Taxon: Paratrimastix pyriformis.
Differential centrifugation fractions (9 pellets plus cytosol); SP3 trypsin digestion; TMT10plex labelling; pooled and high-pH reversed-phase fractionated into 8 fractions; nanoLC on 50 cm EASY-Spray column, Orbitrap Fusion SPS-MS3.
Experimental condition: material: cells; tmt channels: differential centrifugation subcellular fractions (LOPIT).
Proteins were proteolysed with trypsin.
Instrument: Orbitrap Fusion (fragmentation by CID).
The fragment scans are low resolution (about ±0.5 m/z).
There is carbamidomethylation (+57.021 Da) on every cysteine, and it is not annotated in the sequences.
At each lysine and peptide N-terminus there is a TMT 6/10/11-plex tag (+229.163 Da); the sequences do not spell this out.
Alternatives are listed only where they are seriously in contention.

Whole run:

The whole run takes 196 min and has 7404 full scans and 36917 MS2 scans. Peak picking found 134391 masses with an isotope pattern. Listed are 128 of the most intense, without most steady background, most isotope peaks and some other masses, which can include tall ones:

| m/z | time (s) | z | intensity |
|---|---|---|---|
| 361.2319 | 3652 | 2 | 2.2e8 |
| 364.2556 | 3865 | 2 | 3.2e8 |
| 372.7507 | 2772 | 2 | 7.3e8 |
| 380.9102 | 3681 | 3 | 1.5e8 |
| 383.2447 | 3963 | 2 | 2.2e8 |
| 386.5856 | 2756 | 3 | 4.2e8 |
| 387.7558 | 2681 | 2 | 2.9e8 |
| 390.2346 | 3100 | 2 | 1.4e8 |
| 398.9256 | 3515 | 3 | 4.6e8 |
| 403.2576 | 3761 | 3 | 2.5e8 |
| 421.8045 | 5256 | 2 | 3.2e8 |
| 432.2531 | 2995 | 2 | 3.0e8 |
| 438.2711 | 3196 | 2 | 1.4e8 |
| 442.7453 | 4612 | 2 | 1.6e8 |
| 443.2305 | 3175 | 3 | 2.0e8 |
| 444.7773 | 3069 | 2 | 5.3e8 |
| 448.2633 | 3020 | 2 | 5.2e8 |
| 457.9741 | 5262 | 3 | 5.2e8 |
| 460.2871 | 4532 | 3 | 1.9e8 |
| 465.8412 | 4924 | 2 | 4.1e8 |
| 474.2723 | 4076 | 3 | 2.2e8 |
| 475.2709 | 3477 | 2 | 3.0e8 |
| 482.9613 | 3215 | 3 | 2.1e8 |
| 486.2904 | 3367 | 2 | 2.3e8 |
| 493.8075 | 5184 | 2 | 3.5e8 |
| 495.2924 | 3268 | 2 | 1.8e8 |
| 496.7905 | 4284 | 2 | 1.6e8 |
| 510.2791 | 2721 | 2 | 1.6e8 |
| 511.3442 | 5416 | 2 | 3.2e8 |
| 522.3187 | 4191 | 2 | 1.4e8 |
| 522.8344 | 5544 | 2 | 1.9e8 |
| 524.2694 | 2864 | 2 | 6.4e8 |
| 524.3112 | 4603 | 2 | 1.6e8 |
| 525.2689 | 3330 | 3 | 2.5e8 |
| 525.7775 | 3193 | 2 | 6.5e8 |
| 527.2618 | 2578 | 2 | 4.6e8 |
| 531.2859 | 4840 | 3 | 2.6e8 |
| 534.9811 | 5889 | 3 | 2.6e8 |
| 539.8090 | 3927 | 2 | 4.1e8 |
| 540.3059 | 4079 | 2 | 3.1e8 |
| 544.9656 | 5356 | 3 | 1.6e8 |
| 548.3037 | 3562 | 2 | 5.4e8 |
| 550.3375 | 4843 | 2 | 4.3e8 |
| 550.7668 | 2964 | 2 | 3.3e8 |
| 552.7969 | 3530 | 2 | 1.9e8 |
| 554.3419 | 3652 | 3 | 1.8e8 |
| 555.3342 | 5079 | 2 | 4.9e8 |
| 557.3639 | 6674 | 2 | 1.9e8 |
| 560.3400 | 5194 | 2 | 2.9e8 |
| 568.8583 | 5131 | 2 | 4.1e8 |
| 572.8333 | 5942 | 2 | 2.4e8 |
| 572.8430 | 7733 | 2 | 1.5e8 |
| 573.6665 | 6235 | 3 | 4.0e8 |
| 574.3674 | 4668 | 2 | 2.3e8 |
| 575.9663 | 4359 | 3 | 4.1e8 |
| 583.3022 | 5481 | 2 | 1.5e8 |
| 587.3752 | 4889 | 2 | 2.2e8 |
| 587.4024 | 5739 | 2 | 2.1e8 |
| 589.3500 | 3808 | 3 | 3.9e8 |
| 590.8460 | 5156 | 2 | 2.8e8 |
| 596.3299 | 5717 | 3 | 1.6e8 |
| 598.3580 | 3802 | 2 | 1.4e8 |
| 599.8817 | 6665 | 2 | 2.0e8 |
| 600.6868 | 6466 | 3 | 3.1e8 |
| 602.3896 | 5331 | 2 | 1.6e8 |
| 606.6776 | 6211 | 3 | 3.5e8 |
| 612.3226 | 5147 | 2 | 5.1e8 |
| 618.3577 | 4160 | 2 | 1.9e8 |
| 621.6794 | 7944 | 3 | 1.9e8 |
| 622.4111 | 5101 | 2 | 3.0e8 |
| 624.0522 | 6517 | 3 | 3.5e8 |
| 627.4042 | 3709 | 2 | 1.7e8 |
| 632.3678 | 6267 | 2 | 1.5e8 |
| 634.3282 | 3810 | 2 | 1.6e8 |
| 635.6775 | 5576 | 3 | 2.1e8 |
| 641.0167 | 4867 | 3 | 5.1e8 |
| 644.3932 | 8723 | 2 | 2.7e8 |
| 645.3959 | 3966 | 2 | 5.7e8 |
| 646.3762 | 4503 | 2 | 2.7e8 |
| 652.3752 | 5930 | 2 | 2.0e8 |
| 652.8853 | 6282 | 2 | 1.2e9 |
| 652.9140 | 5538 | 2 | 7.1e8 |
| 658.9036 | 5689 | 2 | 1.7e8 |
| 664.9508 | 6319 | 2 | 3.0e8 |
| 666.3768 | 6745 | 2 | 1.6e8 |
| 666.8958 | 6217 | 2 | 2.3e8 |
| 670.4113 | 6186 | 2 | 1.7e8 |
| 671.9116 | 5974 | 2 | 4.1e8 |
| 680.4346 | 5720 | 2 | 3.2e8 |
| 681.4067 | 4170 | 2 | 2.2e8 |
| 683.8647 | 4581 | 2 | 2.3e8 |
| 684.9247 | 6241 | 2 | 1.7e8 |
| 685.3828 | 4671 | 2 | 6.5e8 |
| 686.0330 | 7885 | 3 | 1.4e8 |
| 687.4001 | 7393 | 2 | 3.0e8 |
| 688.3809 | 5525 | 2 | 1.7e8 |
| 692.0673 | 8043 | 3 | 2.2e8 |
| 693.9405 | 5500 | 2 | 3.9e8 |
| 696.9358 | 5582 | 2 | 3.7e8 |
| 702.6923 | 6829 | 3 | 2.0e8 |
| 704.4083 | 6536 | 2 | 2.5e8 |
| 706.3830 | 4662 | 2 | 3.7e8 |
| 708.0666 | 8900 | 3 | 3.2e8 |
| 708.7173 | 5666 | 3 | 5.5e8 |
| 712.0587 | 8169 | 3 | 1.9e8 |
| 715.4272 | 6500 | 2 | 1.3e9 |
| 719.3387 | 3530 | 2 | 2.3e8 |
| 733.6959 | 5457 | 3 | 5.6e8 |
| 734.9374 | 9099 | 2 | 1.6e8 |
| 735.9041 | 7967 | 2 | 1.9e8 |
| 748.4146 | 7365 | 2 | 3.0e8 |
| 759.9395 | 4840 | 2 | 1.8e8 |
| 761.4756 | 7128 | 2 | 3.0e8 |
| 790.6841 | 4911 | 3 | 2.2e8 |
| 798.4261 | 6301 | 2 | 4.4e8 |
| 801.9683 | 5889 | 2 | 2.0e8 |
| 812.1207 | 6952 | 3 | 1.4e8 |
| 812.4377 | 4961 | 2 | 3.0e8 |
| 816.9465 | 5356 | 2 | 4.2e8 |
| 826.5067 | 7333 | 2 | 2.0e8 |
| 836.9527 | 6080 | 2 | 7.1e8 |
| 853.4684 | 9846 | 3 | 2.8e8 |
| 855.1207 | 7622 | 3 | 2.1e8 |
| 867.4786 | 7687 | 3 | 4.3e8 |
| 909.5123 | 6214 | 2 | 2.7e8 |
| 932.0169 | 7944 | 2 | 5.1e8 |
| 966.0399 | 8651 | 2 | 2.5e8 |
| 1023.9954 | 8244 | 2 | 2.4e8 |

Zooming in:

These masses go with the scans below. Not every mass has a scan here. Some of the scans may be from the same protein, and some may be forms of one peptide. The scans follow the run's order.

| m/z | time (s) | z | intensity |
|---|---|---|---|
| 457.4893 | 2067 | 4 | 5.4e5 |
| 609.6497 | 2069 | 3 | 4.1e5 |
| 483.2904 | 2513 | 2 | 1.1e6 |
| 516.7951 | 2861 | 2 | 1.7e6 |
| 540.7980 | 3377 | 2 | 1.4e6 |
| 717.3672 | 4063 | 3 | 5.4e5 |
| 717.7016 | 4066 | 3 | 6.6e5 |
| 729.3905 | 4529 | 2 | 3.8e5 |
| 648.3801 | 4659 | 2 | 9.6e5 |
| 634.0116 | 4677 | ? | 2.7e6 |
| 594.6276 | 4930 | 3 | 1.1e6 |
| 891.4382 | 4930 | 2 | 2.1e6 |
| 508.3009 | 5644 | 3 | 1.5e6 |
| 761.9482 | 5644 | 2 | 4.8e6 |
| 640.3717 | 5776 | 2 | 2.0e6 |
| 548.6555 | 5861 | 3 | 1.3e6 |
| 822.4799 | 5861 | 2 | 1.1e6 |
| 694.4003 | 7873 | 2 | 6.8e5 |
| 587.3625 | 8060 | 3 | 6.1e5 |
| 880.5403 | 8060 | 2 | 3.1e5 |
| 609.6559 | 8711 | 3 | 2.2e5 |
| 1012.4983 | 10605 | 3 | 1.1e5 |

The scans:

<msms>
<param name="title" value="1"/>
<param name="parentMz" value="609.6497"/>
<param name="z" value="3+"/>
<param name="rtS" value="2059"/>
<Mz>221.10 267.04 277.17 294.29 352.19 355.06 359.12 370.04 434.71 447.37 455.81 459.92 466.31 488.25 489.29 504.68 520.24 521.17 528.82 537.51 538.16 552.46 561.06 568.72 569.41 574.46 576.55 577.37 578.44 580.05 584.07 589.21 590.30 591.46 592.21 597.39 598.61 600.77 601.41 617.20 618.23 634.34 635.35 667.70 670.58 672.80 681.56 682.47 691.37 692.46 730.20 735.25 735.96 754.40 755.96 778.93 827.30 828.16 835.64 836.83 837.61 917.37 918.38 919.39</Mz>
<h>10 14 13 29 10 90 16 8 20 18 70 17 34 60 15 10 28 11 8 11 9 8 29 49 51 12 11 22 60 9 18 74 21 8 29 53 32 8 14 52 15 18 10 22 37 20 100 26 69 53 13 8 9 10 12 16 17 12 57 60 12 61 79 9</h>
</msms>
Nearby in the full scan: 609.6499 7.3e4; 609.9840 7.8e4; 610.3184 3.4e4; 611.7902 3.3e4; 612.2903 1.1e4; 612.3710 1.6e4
Best candidate: EEEHRPEGPAPPPR
Confidence: 99%
Protein: Uncharacterized protein (PAPYR_1968, A0ABQ8UVK9)
Assigned peaks: 352.19: y3-NH3, 359.12: b1, 455.81: b5²⁺, 466.31: y4, 488.25: b2, 489.29: b2 isotope, 520.24: y5-NH3, 521.17: y5-NH3 isotope, 537.51: y10²⁺ or y5, 568.72: b7²⁺, 589.21: a3, 597.39: b8²⁺, 617.20: b3, 618.23: b3 isotope, 634.34: y6, 635.35: y6 isotope, 670.58: y12²⁺, 681.56: b10²⁺, 691.37: y7, 730.20: b11²⁺, 735.25: y13²⁺, 754.40: b4, 917.37: y9

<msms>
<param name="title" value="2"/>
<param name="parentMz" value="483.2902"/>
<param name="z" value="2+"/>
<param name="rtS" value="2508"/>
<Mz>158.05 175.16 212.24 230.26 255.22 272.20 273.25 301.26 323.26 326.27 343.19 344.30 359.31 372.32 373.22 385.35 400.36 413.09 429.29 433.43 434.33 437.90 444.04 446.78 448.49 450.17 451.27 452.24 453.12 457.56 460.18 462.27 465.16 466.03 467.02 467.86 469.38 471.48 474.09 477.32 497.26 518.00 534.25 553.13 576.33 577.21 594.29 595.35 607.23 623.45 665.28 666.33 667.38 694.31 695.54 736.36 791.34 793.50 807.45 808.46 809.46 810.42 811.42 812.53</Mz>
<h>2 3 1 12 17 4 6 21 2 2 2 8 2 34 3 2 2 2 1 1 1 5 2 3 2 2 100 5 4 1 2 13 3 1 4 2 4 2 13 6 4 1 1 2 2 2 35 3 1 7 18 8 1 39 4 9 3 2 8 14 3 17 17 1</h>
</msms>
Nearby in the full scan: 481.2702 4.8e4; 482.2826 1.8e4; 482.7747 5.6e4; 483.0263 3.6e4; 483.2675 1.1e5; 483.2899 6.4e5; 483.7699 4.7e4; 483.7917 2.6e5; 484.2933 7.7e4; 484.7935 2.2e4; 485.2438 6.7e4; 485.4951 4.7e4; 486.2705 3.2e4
Best candidate: AAPPGAPR
Confidence: 99%
Protein: Uncharacterized protein (PAPYR_1968, A0ABQ8UVK9)
Assigned peaks: 175.16: y1, 255.22: y2-NH3, 272.20: y2, 273.25: a1, 301.26: b1, 326.27: y3-NH3, 344.30: a2, 372.32: b2, 373.22: b2 isotope, 400.36: y4, 451.27: b3-H2O, 452.24: b3-H2O isotope, 469.38: b3, 474.09: prec-H2O²⁺, 497.26: y5, 594.29: y6, 623.45: b5, 665.28: y7, 666.33: y7 isotope, 694.31: b6, 791.34: b7

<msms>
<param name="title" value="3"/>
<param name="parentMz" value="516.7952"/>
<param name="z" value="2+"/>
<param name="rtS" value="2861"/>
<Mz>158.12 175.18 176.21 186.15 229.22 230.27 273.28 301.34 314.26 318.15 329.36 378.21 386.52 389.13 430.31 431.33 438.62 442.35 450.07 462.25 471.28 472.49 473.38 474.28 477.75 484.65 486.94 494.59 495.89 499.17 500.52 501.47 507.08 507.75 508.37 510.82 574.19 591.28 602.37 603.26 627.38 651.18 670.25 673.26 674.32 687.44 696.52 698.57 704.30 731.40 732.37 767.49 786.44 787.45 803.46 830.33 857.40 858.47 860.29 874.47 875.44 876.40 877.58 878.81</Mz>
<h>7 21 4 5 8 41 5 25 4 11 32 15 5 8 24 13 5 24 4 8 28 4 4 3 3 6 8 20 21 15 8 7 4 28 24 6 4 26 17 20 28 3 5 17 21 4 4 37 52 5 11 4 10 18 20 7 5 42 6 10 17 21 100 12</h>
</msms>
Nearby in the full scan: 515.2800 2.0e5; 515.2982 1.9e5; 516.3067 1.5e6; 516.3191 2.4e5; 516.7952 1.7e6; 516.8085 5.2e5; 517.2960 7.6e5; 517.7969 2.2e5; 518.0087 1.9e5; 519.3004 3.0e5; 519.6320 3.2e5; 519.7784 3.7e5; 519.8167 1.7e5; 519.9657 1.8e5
Best candidate: VIGQACR
Confidence: 90%
Protein: Auxin transport protein BIG (PAPYR_8637, A0ABQ8UET3)
Assigned peaks: 158.12: y1-NH3, 175.18: y1, 301.34: a1, 318.15: y2-NH3, 329.36: b1, 389.13: y3-NH3, 442.35: b2, 471.28: a3, 507.75: prec-H2O²⁺, 574.19: y5-NH3, 591.28: y5, 627.38: b4, 687.44: y6-NH3, 698.57: b5, 704.30: y6, 858.47: b6

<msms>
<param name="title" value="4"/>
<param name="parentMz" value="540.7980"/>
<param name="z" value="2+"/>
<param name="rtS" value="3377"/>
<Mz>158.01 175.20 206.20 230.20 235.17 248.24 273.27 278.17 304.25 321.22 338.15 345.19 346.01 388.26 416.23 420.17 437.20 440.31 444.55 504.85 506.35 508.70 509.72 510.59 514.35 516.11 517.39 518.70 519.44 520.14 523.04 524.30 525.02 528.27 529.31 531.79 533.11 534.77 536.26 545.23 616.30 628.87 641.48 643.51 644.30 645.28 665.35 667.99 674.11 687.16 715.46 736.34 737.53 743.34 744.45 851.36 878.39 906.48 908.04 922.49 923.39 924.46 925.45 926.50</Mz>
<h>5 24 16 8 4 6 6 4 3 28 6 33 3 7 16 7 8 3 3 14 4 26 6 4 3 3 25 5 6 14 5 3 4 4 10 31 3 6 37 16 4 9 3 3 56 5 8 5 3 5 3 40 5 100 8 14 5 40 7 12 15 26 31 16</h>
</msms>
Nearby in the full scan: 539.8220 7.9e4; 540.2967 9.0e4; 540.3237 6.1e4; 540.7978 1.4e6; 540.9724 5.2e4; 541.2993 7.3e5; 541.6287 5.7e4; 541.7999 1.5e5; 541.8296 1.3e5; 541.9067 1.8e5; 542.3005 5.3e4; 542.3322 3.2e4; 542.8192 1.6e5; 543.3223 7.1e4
Best candidate: DAEVVYR
Confidence: 99%
Protein: Tetratricopeptide repeat protein 27 (PAPYR_2013, A0ABQ8UQM0)
Assigned peaks: 158.01: y1-NH3, 175.20: y1, 338.15: y2, 345.19: b1, 388.26: a2, 416.23: b2, 420.17: y3-NH3, 437.20: y3, 531.79: prec-H2O²⁺, 536.26: y4, 545.23: b3, 616.30: a4, 644.30: b4, 645.28: b4 isotope, 665.35: y5, 736.34: y6, 737.53: y6 isotope, 743.34: b5, 744.45: b5 isotope, 906.48: b6

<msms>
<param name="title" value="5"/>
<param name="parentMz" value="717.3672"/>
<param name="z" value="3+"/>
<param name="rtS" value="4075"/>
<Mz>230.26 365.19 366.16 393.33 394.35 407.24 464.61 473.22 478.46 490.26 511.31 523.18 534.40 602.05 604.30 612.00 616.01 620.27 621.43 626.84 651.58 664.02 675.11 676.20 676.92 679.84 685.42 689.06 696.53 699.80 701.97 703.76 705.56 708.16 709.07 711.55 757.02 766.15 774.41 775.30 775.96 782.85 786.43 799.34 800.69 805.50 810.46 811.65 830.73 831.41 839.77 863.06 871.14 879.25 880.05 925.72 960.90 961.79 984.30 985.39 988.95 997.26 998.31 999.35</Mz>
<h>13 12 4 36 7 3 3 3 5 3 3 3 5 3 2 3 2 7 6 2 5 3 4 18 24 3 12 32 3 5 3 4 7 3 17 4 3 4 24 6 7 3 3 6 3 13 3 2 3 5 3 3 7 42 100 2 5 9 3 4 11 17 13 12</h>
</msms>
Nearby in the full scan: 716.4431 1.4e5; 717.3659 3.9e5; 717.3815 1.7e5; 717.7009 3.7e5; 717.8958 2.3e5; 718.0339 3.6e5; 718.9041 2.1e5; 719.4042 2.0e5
Best candidate: YPPPDREYEGPPPPPGR
Confidence: 99%
Protein: Uncharacterized protein (PAPYR_1968, A0ABQ8UVK9)
Assigned peaks: 365.19: a1, 393.33: b1, 394.35: b1 isotope, 490.26: b2, 523.18: y5, 620.27: y6, 676.20: y12²⁺, 689.06: b9²⁺, 774.41: y8, 775.30: y8 isotope, 799.34: b5, 805.50: b12-H2O²⁺, 863.06: b13²⁺, 879.25: y16²⁺, 988.95: b16²⁺

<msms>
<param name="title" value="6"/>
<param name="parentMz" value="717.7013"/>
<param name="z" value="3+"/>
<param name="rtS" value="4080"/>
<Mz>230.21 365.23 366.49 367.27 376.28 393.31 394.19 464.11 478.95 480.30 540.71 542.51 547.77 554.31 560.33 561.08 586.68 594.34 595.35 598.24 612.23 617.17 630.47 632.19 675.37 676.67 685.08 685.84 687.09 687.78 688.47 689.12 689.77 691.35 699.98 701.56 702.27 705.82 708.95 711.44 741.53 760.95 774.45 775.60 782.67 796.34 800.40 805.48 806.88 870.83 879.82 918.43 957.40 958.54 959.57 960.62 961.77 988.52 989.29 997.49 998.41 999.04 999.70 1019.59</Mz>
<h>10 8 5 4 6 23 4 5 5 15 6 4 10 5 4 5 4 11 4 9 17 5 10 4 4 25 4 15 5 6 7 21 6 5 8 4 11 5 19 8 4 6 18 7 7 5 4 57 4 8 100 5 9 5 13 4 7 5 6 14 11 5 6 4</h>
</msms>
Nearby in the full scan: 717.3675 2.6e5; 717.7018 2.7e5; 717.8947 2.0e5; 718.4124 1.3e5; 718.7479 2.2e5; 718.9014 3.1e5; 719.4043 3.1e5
Best candidate: YPPPDREYEGPPPPPGR selected as M+1
Confidence: 90%
Protein: Uncharacterized protein (PAPYR_1968, A0ABQ8UVK9)
Assigned peaks: 365.23: a1, 393.31: b1, 394.19: b1 isotope, 598.24: y11²⁺, 676.67: y12²⁺, 689.12: b9²⁺, 711.44: prec-H2O³⁺, 774.45: y8, 775.60: y8 isotope, 805.48: b12-H2O²⁺, 879.82: y16²⁺, 988.52: b16²⁺

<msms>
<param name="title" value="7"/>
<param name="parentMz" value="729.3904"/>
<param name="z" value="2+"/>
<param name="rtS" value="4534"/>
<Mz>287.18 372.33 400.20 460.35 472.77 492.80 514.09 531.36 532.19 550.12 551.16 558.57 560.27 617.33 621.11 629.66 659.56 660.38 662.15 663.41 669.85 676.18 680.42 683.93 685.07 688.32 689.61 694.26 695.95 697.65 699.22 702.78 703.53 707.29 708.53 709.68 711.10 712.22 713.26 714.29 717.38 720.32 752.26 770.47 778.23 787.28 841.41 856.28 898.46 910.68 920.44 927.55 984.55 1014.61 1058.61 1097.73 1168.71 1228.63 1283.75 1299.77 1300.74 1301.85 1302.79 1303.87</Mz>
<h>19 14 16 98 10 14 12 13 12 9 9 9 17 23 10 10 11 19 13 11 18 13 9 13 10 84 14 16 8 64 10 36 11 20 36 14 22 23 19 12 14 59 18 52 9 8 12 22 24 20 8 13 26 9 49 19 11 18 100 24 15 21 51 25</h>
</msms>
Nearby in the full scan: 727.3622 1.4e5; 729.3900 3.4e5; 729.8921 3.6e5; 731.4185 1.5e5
Best candidate: GICGAPAAGLADR
Confidence: 99%
Protein: Auxin transport protein BIG (PAPYR_8637, A0ABQ8UET3)
Assigned peaks: 287.18: b1, 372.33: a2, 400.20: b2, 531.36: y5, 560.27: b3, 617.33: b4, 660.38: a5, 688.32: b5, 720.32: prec-H2O²⁺, 770.47: y8, 841.41: y9, 856.28: b7, 898.46: y10, 927.55: b8, 984.55: b9, 1058.61: y11, 1097.73: b10, 1168.71: b11, 1283.75: b12

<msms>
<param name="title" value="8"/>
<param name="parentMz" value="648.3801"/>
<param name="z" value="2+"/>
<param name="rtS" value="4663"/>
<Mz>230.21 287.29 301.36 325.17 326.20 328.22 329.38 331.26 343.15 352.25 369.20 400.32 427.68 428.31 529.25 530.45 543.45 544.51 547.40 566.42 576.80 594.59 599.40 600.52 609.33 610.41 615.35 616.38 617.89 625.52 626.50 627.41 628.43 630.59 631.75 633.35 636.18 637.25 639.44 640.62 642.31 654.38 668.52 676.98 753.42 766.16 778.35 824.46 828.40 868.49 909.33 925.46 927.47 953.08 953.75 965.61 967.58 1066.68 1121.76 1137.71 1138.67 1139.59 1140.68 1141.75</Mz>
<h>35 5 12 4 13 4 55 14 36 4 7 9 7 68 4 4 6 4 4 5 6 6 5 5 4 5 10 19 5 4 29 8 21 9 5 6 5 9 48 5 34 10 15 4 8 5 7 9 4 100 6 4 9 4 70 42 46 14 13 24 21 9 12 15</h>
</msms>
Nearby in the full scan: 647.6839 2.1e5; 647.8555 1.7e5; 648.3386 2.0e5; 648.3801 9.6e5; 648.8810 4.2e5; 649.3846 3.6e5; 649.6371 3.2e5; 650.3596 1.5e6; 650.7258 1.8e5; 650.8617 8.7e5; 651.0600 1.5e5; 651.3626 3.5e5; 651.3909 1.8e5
Best candidate: TPAELSVPPR
Confidence: 95%
Protein: Uncharacterized protein (PAPYR_1968, A0ABQ8UVK9)
Assigned peaks: 331.26: b1, 352.25: y3-NH3, 369.20: y3, 400.32: a2, 428.31: b2, 610.41: b4-H2O, 628.43: b4, 639.44: prec-H2O²⁺, 668.52: y6, 828.40: b6, 868.49: y8, 927.47: b7, 965.61: y9, 1121.76: b9

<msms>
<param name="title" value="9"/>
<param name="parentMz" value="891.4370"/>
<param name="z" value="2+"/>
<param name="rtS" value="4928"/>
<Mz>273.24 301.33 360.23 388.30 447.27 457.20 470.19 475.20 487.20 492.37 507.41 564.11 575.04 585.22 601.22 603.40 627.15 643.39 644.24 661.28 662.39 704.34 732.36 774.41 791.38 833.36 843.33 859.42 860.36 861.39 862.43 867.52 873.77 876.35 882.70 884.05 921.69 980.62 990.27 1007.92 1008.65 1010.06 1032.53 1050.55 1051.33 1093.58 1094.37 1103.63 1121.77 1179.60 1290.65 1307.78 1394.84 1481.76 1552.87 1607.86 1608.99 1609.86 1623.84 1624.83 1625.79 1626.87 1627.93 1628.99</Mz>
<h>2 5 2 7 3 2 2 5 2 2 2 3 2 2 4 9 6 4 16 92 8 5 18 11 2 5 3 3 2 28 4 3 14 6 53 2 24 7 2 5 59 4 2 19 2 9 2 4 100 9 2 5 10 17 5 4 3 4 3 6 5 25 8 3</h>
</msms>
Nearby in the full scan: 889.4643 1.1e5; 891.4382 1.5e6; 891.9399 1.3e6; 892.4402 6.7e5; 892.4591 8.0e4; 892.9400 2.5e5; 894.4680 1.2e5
Best candidate: ASSQEEFIPGSMNR
Confidence: 99%
Protein: Auxin transport protein BIG (PAPYR_8637, A0ABQ8UET3)
Assigned peaks: 273.24: a1, 301.33: b1, 360.23: a2, 388.30: b2, 447.27: a3, 475.20: b3, 507.41: y4, 603.40: b4, 643.39: y6-H2O, 644.24: y6-NH3, 661.28: y6, 662.39: y6 isotope, 704.34: a5, 732.36: b5, 774.41: y7, 833.36: a6, 843.33: b6-H2O, 861.39: b6, 862.43: b6 isotope, 882.70: prec-H2O²⁺, 921.69: y8, 980.62: a7, 1008.65: b7, 1032.53: y9-H2O, 1050.55: y9, 1093.58: a8, 1103.63: b8-H2O, 1121.77: b8, 1179.60: y10, 1290.65: y11-NH3, 1307.78: y11, 1394.84: y12, 1481.76: y13, 1607.86: b13, 1608.99: b13 isotope

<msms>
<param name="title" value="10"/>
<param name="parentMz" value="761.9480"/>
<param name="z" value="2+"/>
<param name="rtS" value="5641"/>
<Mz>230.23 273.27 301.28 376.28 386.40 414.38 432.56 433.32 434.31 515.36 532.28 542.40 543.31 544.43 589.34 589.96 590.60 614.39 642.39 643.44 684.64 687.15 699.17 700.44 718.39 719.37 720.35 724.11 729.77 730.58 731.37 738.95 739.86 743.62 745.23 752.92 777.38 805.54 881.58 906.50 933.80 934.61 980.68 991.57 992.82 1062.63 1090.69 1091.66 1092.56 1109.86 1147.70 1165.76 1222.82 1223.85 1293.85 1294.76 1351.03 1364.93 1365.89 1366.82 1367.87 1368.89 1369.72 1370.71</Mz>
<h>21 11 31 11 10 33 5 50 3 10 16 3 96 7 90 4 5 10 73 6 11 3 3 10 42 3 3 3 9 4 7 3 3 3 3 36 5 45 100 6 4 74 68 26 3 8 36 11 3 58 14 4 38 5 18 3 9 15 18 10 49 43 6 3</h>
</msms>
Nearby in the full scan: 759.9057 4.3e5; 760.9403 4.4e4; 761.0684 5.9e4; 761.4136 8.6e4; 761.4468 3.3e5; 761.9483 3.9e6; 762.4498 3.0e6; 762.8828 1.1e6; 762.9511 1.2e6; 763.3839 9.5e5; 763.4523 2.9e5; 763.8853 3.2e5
Best candidate: AIEVYEGVGK
Confidence: 99%
Protein: Cell adhesion protein byn-1 (PAPYR_10882, A0ABQ8U7N8)
Assigned peaks: 273.27: a1, 301.28: b1, 376.28: y1, 386.40: a2, 414.38: b2, 433.32: y2, 434.31: y2 isotope, 515.36: a3 or y3-NH3, 532.28: y3, 543.31: b3, 544.43: b3 isotope, 589.34: y4, 614.39: a4, 642.39: b4, 643.44: b4 isotope, 700.44: y5-H2O, 718.39: y5, 719.37: y5 isotope, 752.92: prec-H2O²⁺, 805.54: b5, 881.58: y6, 906.50: a6, 934.61: b6, 980.68: y7, 991.57: b7, 1062.63: a8, 1090.69: b8, 1109.86: y8, 1147.70: b9, 1222.82: y9, 1223.85: y9 isotope

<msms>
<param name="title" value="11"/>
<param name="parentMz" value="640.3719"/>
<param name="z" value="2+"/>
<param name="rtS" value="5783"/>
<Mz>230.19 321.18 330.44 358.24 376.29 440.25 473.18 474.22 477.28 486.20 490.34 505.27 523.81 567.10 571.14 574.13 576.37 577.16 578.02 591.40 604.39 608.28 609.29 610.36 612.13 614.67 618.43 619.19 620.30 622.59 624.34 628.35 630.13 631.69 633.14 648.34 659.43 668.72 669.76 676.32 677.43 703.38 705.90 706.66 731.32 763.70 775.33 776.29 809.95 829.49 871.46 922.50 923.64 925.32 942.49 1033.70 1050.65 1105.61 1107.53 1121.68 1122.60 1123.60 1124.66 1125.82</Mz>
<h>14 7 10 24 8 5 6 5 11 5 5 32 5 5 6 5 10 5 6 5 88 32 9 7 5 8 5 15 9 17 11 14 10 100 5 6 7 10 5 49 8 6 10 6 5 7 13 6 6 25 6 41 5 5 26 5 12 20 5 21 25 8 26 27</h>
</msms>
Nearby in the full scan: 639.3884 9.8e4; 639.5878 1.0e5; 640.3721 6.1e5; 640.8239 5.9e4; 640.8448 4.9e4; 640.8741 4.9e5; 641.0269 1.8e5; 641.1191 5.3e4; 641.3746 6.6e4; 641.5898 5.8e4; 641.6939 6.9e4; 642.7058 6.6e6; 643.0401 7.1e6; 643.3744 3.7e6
Best candidate: QFVPQLYR
Confidence: 90%
Protein: Uncharacterized protein (PAPYR_1968, A0ABQ8UVK9)
Assigned peaks: 321.18: y2-NH3, 358.24: b1, 477.28: a2, 505.27: b2, 576.37: a3, 604.39: b3, 631.69: prec-H2O²⁺, 659.43: y5-NH3, 676.32: y5, 677.43: y5 isotope, 775.33: y6, 776.29: y6 isotope, 829.49: b5, 922.50: y7, 923.64: y7 isotope, 942.49: b6, 1105.61: b7

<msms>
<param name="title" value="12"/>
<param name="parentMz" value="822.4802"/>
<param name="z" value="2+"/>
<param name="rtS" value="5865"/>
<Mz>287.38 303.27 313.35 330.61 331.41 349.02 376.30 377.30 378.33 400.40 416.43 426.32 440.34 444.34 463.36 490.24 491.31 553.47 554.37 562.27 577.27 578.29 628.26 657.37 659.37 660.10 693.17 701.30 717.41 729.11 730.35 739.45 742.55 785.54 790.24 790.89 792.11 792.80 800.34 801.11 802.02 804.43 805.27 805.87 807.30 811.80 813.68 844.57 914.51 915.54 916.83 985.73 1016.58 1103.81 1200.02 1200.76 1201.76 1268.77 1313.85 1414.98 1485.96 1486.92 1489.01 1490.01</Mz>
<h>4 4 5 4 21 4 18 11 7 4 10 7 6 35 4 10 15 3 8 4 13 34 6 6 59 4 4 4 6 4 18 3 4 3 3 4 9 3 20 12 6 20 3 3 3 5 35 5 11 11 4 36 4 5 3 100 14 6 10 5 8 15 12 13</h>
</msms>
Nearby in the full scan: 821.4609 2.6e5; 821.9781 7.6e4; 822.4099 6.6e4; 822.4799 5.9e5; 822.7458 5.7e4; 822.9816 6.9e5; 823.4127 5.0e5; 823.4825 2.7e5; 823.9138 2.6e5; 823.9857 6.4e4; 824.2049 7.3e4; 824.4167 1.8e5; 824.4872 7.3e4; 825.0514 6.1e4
Best candidate: TLPSTANAPWK
Confidence: 99%
Protein: Uncharacterized protein (PAPYR_1968, A0ABQ8UVK9)
Assigned peaks: 303.27: a1, 331.41: b1, 376.30: y1, 416.43: a2, 426.32: b2-H2O, 444.34: b2, 562.27: y2, 628.26: b4, 657.37: y10²⁺, 659.37: y3, 730.35: y4, 800.34: b6, 813.68: prec-H2O²⁺, 844.57: y5, 914.51: b7, 915.54: y6, 985.73: b8, 1016.58: y7, 1103.81: y8, 1200.76: y9, 1201.76: y9 isotope, 1268.77: b10, 1313.85: y10

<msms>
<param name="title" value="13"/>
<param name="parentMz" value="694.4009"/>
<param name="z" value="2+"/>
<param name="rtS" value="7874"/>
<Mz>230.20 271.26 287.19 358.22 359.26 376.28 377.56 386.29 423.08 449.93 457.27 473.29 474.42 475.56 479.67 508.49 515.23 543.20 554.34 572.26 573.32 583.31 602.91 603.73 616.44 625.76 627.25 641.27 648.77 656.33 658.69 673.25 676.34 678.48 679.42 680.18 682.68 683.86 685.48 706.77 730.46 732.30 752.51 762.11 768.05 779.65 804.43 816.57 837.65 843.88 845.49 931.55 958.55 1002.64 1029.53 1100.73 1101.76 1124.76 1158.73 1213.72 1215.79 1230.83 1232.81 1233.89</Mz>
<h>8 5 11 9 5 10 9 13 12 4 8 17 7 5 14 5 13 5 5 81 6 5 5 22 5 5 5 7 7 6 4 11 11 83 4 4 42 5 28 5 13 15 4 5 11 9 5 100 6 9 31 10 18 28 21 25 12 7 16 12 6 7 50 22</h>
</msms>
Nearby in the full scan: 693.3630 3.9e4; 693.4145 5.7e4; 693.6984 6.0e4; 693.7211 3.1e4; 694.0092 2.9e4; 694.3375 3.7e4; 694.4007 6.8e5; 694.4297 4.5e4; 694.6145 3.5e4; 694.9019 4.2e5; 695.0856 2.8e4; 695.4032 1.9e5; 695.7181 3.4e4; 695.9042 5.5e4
Best candidate: GVADCLLAALR
Confidence: 99%
Protein: Auxin transport protein BIG (PAPYR_8637, A0ABQ8UET3)
Assigned peaks: 271.26: y2-NH3, 287.19: b1, 358.22: a2, 386.29: b2, 457.27: b3, 554.34: b4-H2O, 572.26: b4, 573.32: b4 isotope, 656.33: y6, 685.48: prec-H2O²⁺, 732.30: b5, 816.57: y7, 845.49: b6, 931.55: y8, 958.55: b7, 1002.64: y9, 1029.53: b8, 1100.73: b9, 1213.72: b10

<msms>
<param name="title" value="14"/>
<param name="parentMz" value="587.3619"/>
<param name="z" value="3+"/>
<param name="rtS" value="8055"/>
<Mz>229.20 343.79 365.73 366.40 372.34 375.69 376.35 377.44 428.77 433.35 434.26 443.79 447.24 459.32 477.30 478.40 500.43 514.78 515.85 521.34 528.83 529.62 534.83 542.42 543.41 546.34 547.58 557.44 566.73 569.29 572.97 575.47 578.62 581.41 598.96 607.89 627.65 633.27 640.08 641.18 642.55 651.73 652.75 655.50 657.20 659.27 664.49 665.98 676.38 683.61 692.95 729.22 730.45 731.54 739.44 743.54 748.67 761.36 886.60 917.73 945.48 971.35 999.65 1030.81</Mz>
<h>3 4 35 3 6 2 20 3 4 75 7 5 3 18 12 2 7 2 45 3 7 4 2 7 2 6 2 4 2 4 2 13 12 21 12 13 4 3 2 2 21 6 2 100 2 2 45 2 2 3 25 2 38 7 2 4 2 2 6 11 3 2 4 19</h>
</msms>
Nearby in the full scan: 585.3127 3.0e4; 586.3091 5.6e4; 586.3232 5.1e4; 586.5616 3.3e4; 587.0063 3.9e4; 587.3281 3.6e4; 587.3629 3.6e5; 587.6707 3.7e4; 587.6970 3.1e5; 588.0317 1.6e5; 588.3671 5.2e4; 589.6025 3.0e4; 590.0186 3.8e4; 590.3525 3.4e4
Best candidate: EAVPLFIGGTLGK
Confidence: 99%
Protein: Tetratricopeptide repeat protein 27 (PAPYR_2013, A0ABQ8UQM0)
Assigned peaks: 376.35: y1, 377.44: y1 isotope, 433.35: y2, 434.26: y2 isotope, 500.43: b7²⁺, 546.34: y3, 557.44: b9²⁺, 581.41: prec-H2O³⁺, 598.96: b10-H2O²⁺, 655.50: b11-H2O²⁺, 664.49: b11²⁺, 665.98: y11²⁺, 739.44: b5, 886.60: b6, 999.65: b7

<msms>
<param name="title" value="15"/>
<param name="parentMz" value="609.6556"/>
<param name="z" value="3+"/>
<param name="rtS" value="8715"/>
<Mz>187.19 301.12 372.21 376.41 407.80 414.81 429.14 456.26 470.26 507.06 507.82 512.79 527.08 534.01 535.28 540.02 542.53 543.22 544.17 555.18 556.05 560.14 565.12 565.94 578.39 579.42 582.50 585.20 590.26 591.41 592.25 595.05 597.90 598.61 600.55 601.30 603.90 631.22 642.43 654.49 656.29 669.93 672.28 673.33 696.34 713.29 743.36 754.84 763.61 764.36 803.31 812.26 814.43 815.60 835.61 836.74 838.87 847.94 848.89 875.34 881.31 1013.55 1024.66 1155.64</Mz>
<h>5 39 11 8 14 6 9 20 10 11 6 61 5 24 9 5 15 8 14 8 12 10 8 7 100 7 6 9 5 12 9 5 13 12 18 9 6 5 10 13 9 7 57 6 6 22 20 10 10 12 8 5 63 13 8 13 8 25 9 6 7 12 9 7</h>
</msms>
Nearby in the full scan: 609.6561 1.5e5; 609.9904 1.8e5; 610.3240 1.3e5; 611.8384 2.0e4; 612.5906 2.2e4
Best candidate: ELSLAAPLMGADQPAN
Confidence: 99%
Protein: Cell adhesion protein byn-1 (PAPYR_10882, A0ABQ8U7N8)
Assigned peaks: 301.12: y3, 372.21: b5²⁺, 407.80: b6²⁺, 429.14: y4, 456.26: b7²⁺, 512.79: b8²⁺, 527.08: y5-NH3, 544.17: y5, 578.39: b9²⁺, 597.90: b10-H2O²⁺, 642.43: b11²⁺, 672.28: y7, 673.33: y7 isotope, 743.36: b5, 754.84: b13-H2O²⁺, 764.36: b13²⁺, 803.31: y8, 814.43: b6, 815.60: b6 isotope, 838.87: b15-H2O²⁺, 847.94: b15²⁺, 1013.55: y10, 1024.66: b8, 1155.64: b9

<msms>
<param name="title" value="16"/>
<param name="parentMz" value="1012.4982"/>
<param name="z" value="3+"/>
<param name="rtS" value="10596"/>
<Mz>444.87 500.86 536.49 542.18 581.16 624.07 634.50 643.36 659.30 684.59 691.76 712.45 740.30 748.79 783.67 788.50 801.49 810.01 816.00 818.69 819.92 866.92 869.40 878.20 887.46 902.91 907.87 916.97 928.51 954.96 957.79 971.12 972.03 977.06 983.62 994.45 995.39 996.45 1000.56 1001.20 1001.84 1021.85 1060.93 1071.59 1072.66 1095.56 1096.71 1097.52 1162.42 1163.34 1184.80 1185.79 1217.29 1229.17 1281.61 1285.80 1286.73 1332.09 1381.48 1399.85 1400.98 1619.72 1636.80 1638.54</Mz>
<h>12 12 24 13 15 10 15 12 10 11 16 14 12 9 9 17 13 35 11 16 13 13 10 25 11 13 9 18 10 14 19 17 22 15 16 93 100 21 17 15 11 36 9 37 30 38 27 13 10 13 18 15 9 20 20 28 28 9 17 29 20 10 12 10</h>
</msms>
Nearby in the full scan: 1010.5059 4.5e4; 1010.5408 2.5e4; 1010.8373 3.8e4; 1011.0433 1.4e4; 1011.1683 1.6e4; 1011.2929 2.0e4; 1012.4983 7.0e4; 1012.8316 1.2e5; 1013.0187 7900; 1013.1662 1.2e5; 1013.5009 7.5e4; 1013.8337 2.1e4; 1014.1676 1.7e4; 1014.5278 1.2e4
Best candidate: NWEEVLALTNPEEWTPNAMYAATR
Confidence: 99%
Protein: Cell adhesion protein byn-1 (PAPYR_10882, A0ABQ8U7N8)
Assigned peaks: 581.16: y5, 659.30: b3, 712.45: y6, 788.50: b4, 810.01: y14-H2O²⁺, 878.20: b13²⁺, 887.46: b5, 971.12: b14²⁺, 994.45: y9, 1000.56: b6, 1021.85: b15²⁺, 1071.59: b7, 1072.66: b7 isotope, 1095.56: y10, 1096.71: y10 isotope, 1184.80: b8, 1185.79: b8 isotope, 1281.61: y11, 1285.80: b9, 1286.73: b9 isotope, 1399.85: b10, 1400.98: b10 isotope, 1636.80: y14

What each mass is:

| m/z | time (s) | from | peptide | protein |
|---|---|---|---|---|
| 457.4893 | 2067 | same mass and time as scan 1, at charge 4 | EEEHRPEGPAPPPR | Uncharacterized protein (A0ABQ8UVK9) |
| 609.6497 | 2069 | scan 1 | EEEHRPEGPAPPPR | Uncharacterized protein (A0ABQ8UVK9) |
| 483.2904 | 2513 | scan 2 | AAPPGAPR | Uncharacterized protein (A0ABQ8UVK9) |
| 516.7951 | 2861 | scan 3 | VIGQACR | Auxin transport protein BIG (A0ABQ8UET3) |
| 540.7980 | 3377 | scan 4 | DAEVVYR | Tetratricopeptide repeat protein 27 (A0ABQ8UQM0) |
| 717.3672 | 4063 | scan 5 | YPPPDREYEGPPPPPGR | Uncharacterized protein (A0ABQ8UVK9) |
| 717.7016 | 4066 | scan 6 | YPPPDREYEGPPPPPGR selected as M+1 | Uncharacterized protein (A0ABQ8UVK9) |
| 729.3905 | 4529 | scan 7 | GICGAPAAGLADR | Auxin transport protein BIG (A0ABQ8UET3) |
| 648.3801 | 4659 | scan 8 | TPAELSVPPR | Uncharacterized protein (A0ABQ8UVK9) |
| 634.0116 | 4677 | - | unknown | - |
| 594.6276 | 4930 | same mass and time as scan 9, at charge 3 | ASSQEEFIPGSMNR | Auxin transport protein BIG (A0ABQ8UET3) |
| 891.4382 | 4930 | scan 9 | ASSQEEFIPGSMNR | Auxin transport protein BIG (A0ABQ8UET3) |
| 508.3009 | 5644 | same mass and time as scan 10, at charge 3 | AIEVYEGVGK | Cell adhesion protein byn-1 (A0ABQ8U7N8) |
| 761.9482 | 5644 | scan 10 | AIEVYEGVGK | Cell adhesion protein byn-1 (A0ABQ8U7N8) |
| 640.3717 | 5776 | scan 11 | QFVPQLYR | Uncharacterized protein (A0ABQ8UVK9) |
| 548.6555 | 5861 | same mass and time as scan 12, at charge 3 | TLPSTANAPWK | Uncharacterized protein (A0ABQ8UVK9) |
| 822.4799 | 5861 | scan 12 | TLPSTANAPWK | Uncharacterized protein (A0ABQ8UVK9) |
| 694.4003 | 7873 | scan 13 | GVADCLLAALR | Auxin transport protein BIG (A0ABQ8UET3) |
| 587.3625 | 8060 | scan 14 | EAVPLFIGGTLGK | Tetratricopeptide repeat protein 27 (A0ABQ8UQM0) |
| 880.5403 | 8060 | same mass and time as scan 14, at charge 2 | EAVPLFIGGTLGK | Tetratricopeptide repeat protein 27 (A0ABQ8UQM0) |
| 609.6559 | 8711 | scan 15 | ELSLAAPLMGADQPAN | Cell adhesion protein byn-1 (A0ABQ8U7N8) |
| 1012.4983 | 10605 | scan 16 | NWEEVLALTNPEEWTPNAMYAATR | Cell adhesion protein byn-1 (A0ABQ8U7N8) |

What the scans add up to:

- Scans 1, 2, 5, 6, 8, 11 and 12: 6 peptides of Uncharacterized protein (PAPYR_1968, A0ABQ8UVK9). These scans cover residues 379-397, 442-449, 555-571, 686-695 and 749-762 of its 1257 residues.
- Scans 3, 7, 9 and 13: 4 peptides of Auxin transport protein BIG (PAPYR_8637, A0ABQ8UET3). These scans cover residues 1687-1699, 1744-1754, 2250-2256 and 2641-2654 of its 2710 residues.
- Scans 4 and 14: 2 peptides of Tetratricopeptide repeat protein 27 (PAPYR_2013, A0ABQ8UQM0). These scans cover residues 67-79 and 362-368 of its 876 residues.
- Scans 10, 15 and 16: 3 peptides of Cell adhesion protein byn-1 (PAPYR_10882, A0ABQ8U7N8). These scans cover residues 230-239, 261-284 and 471-486 of its 546 residues.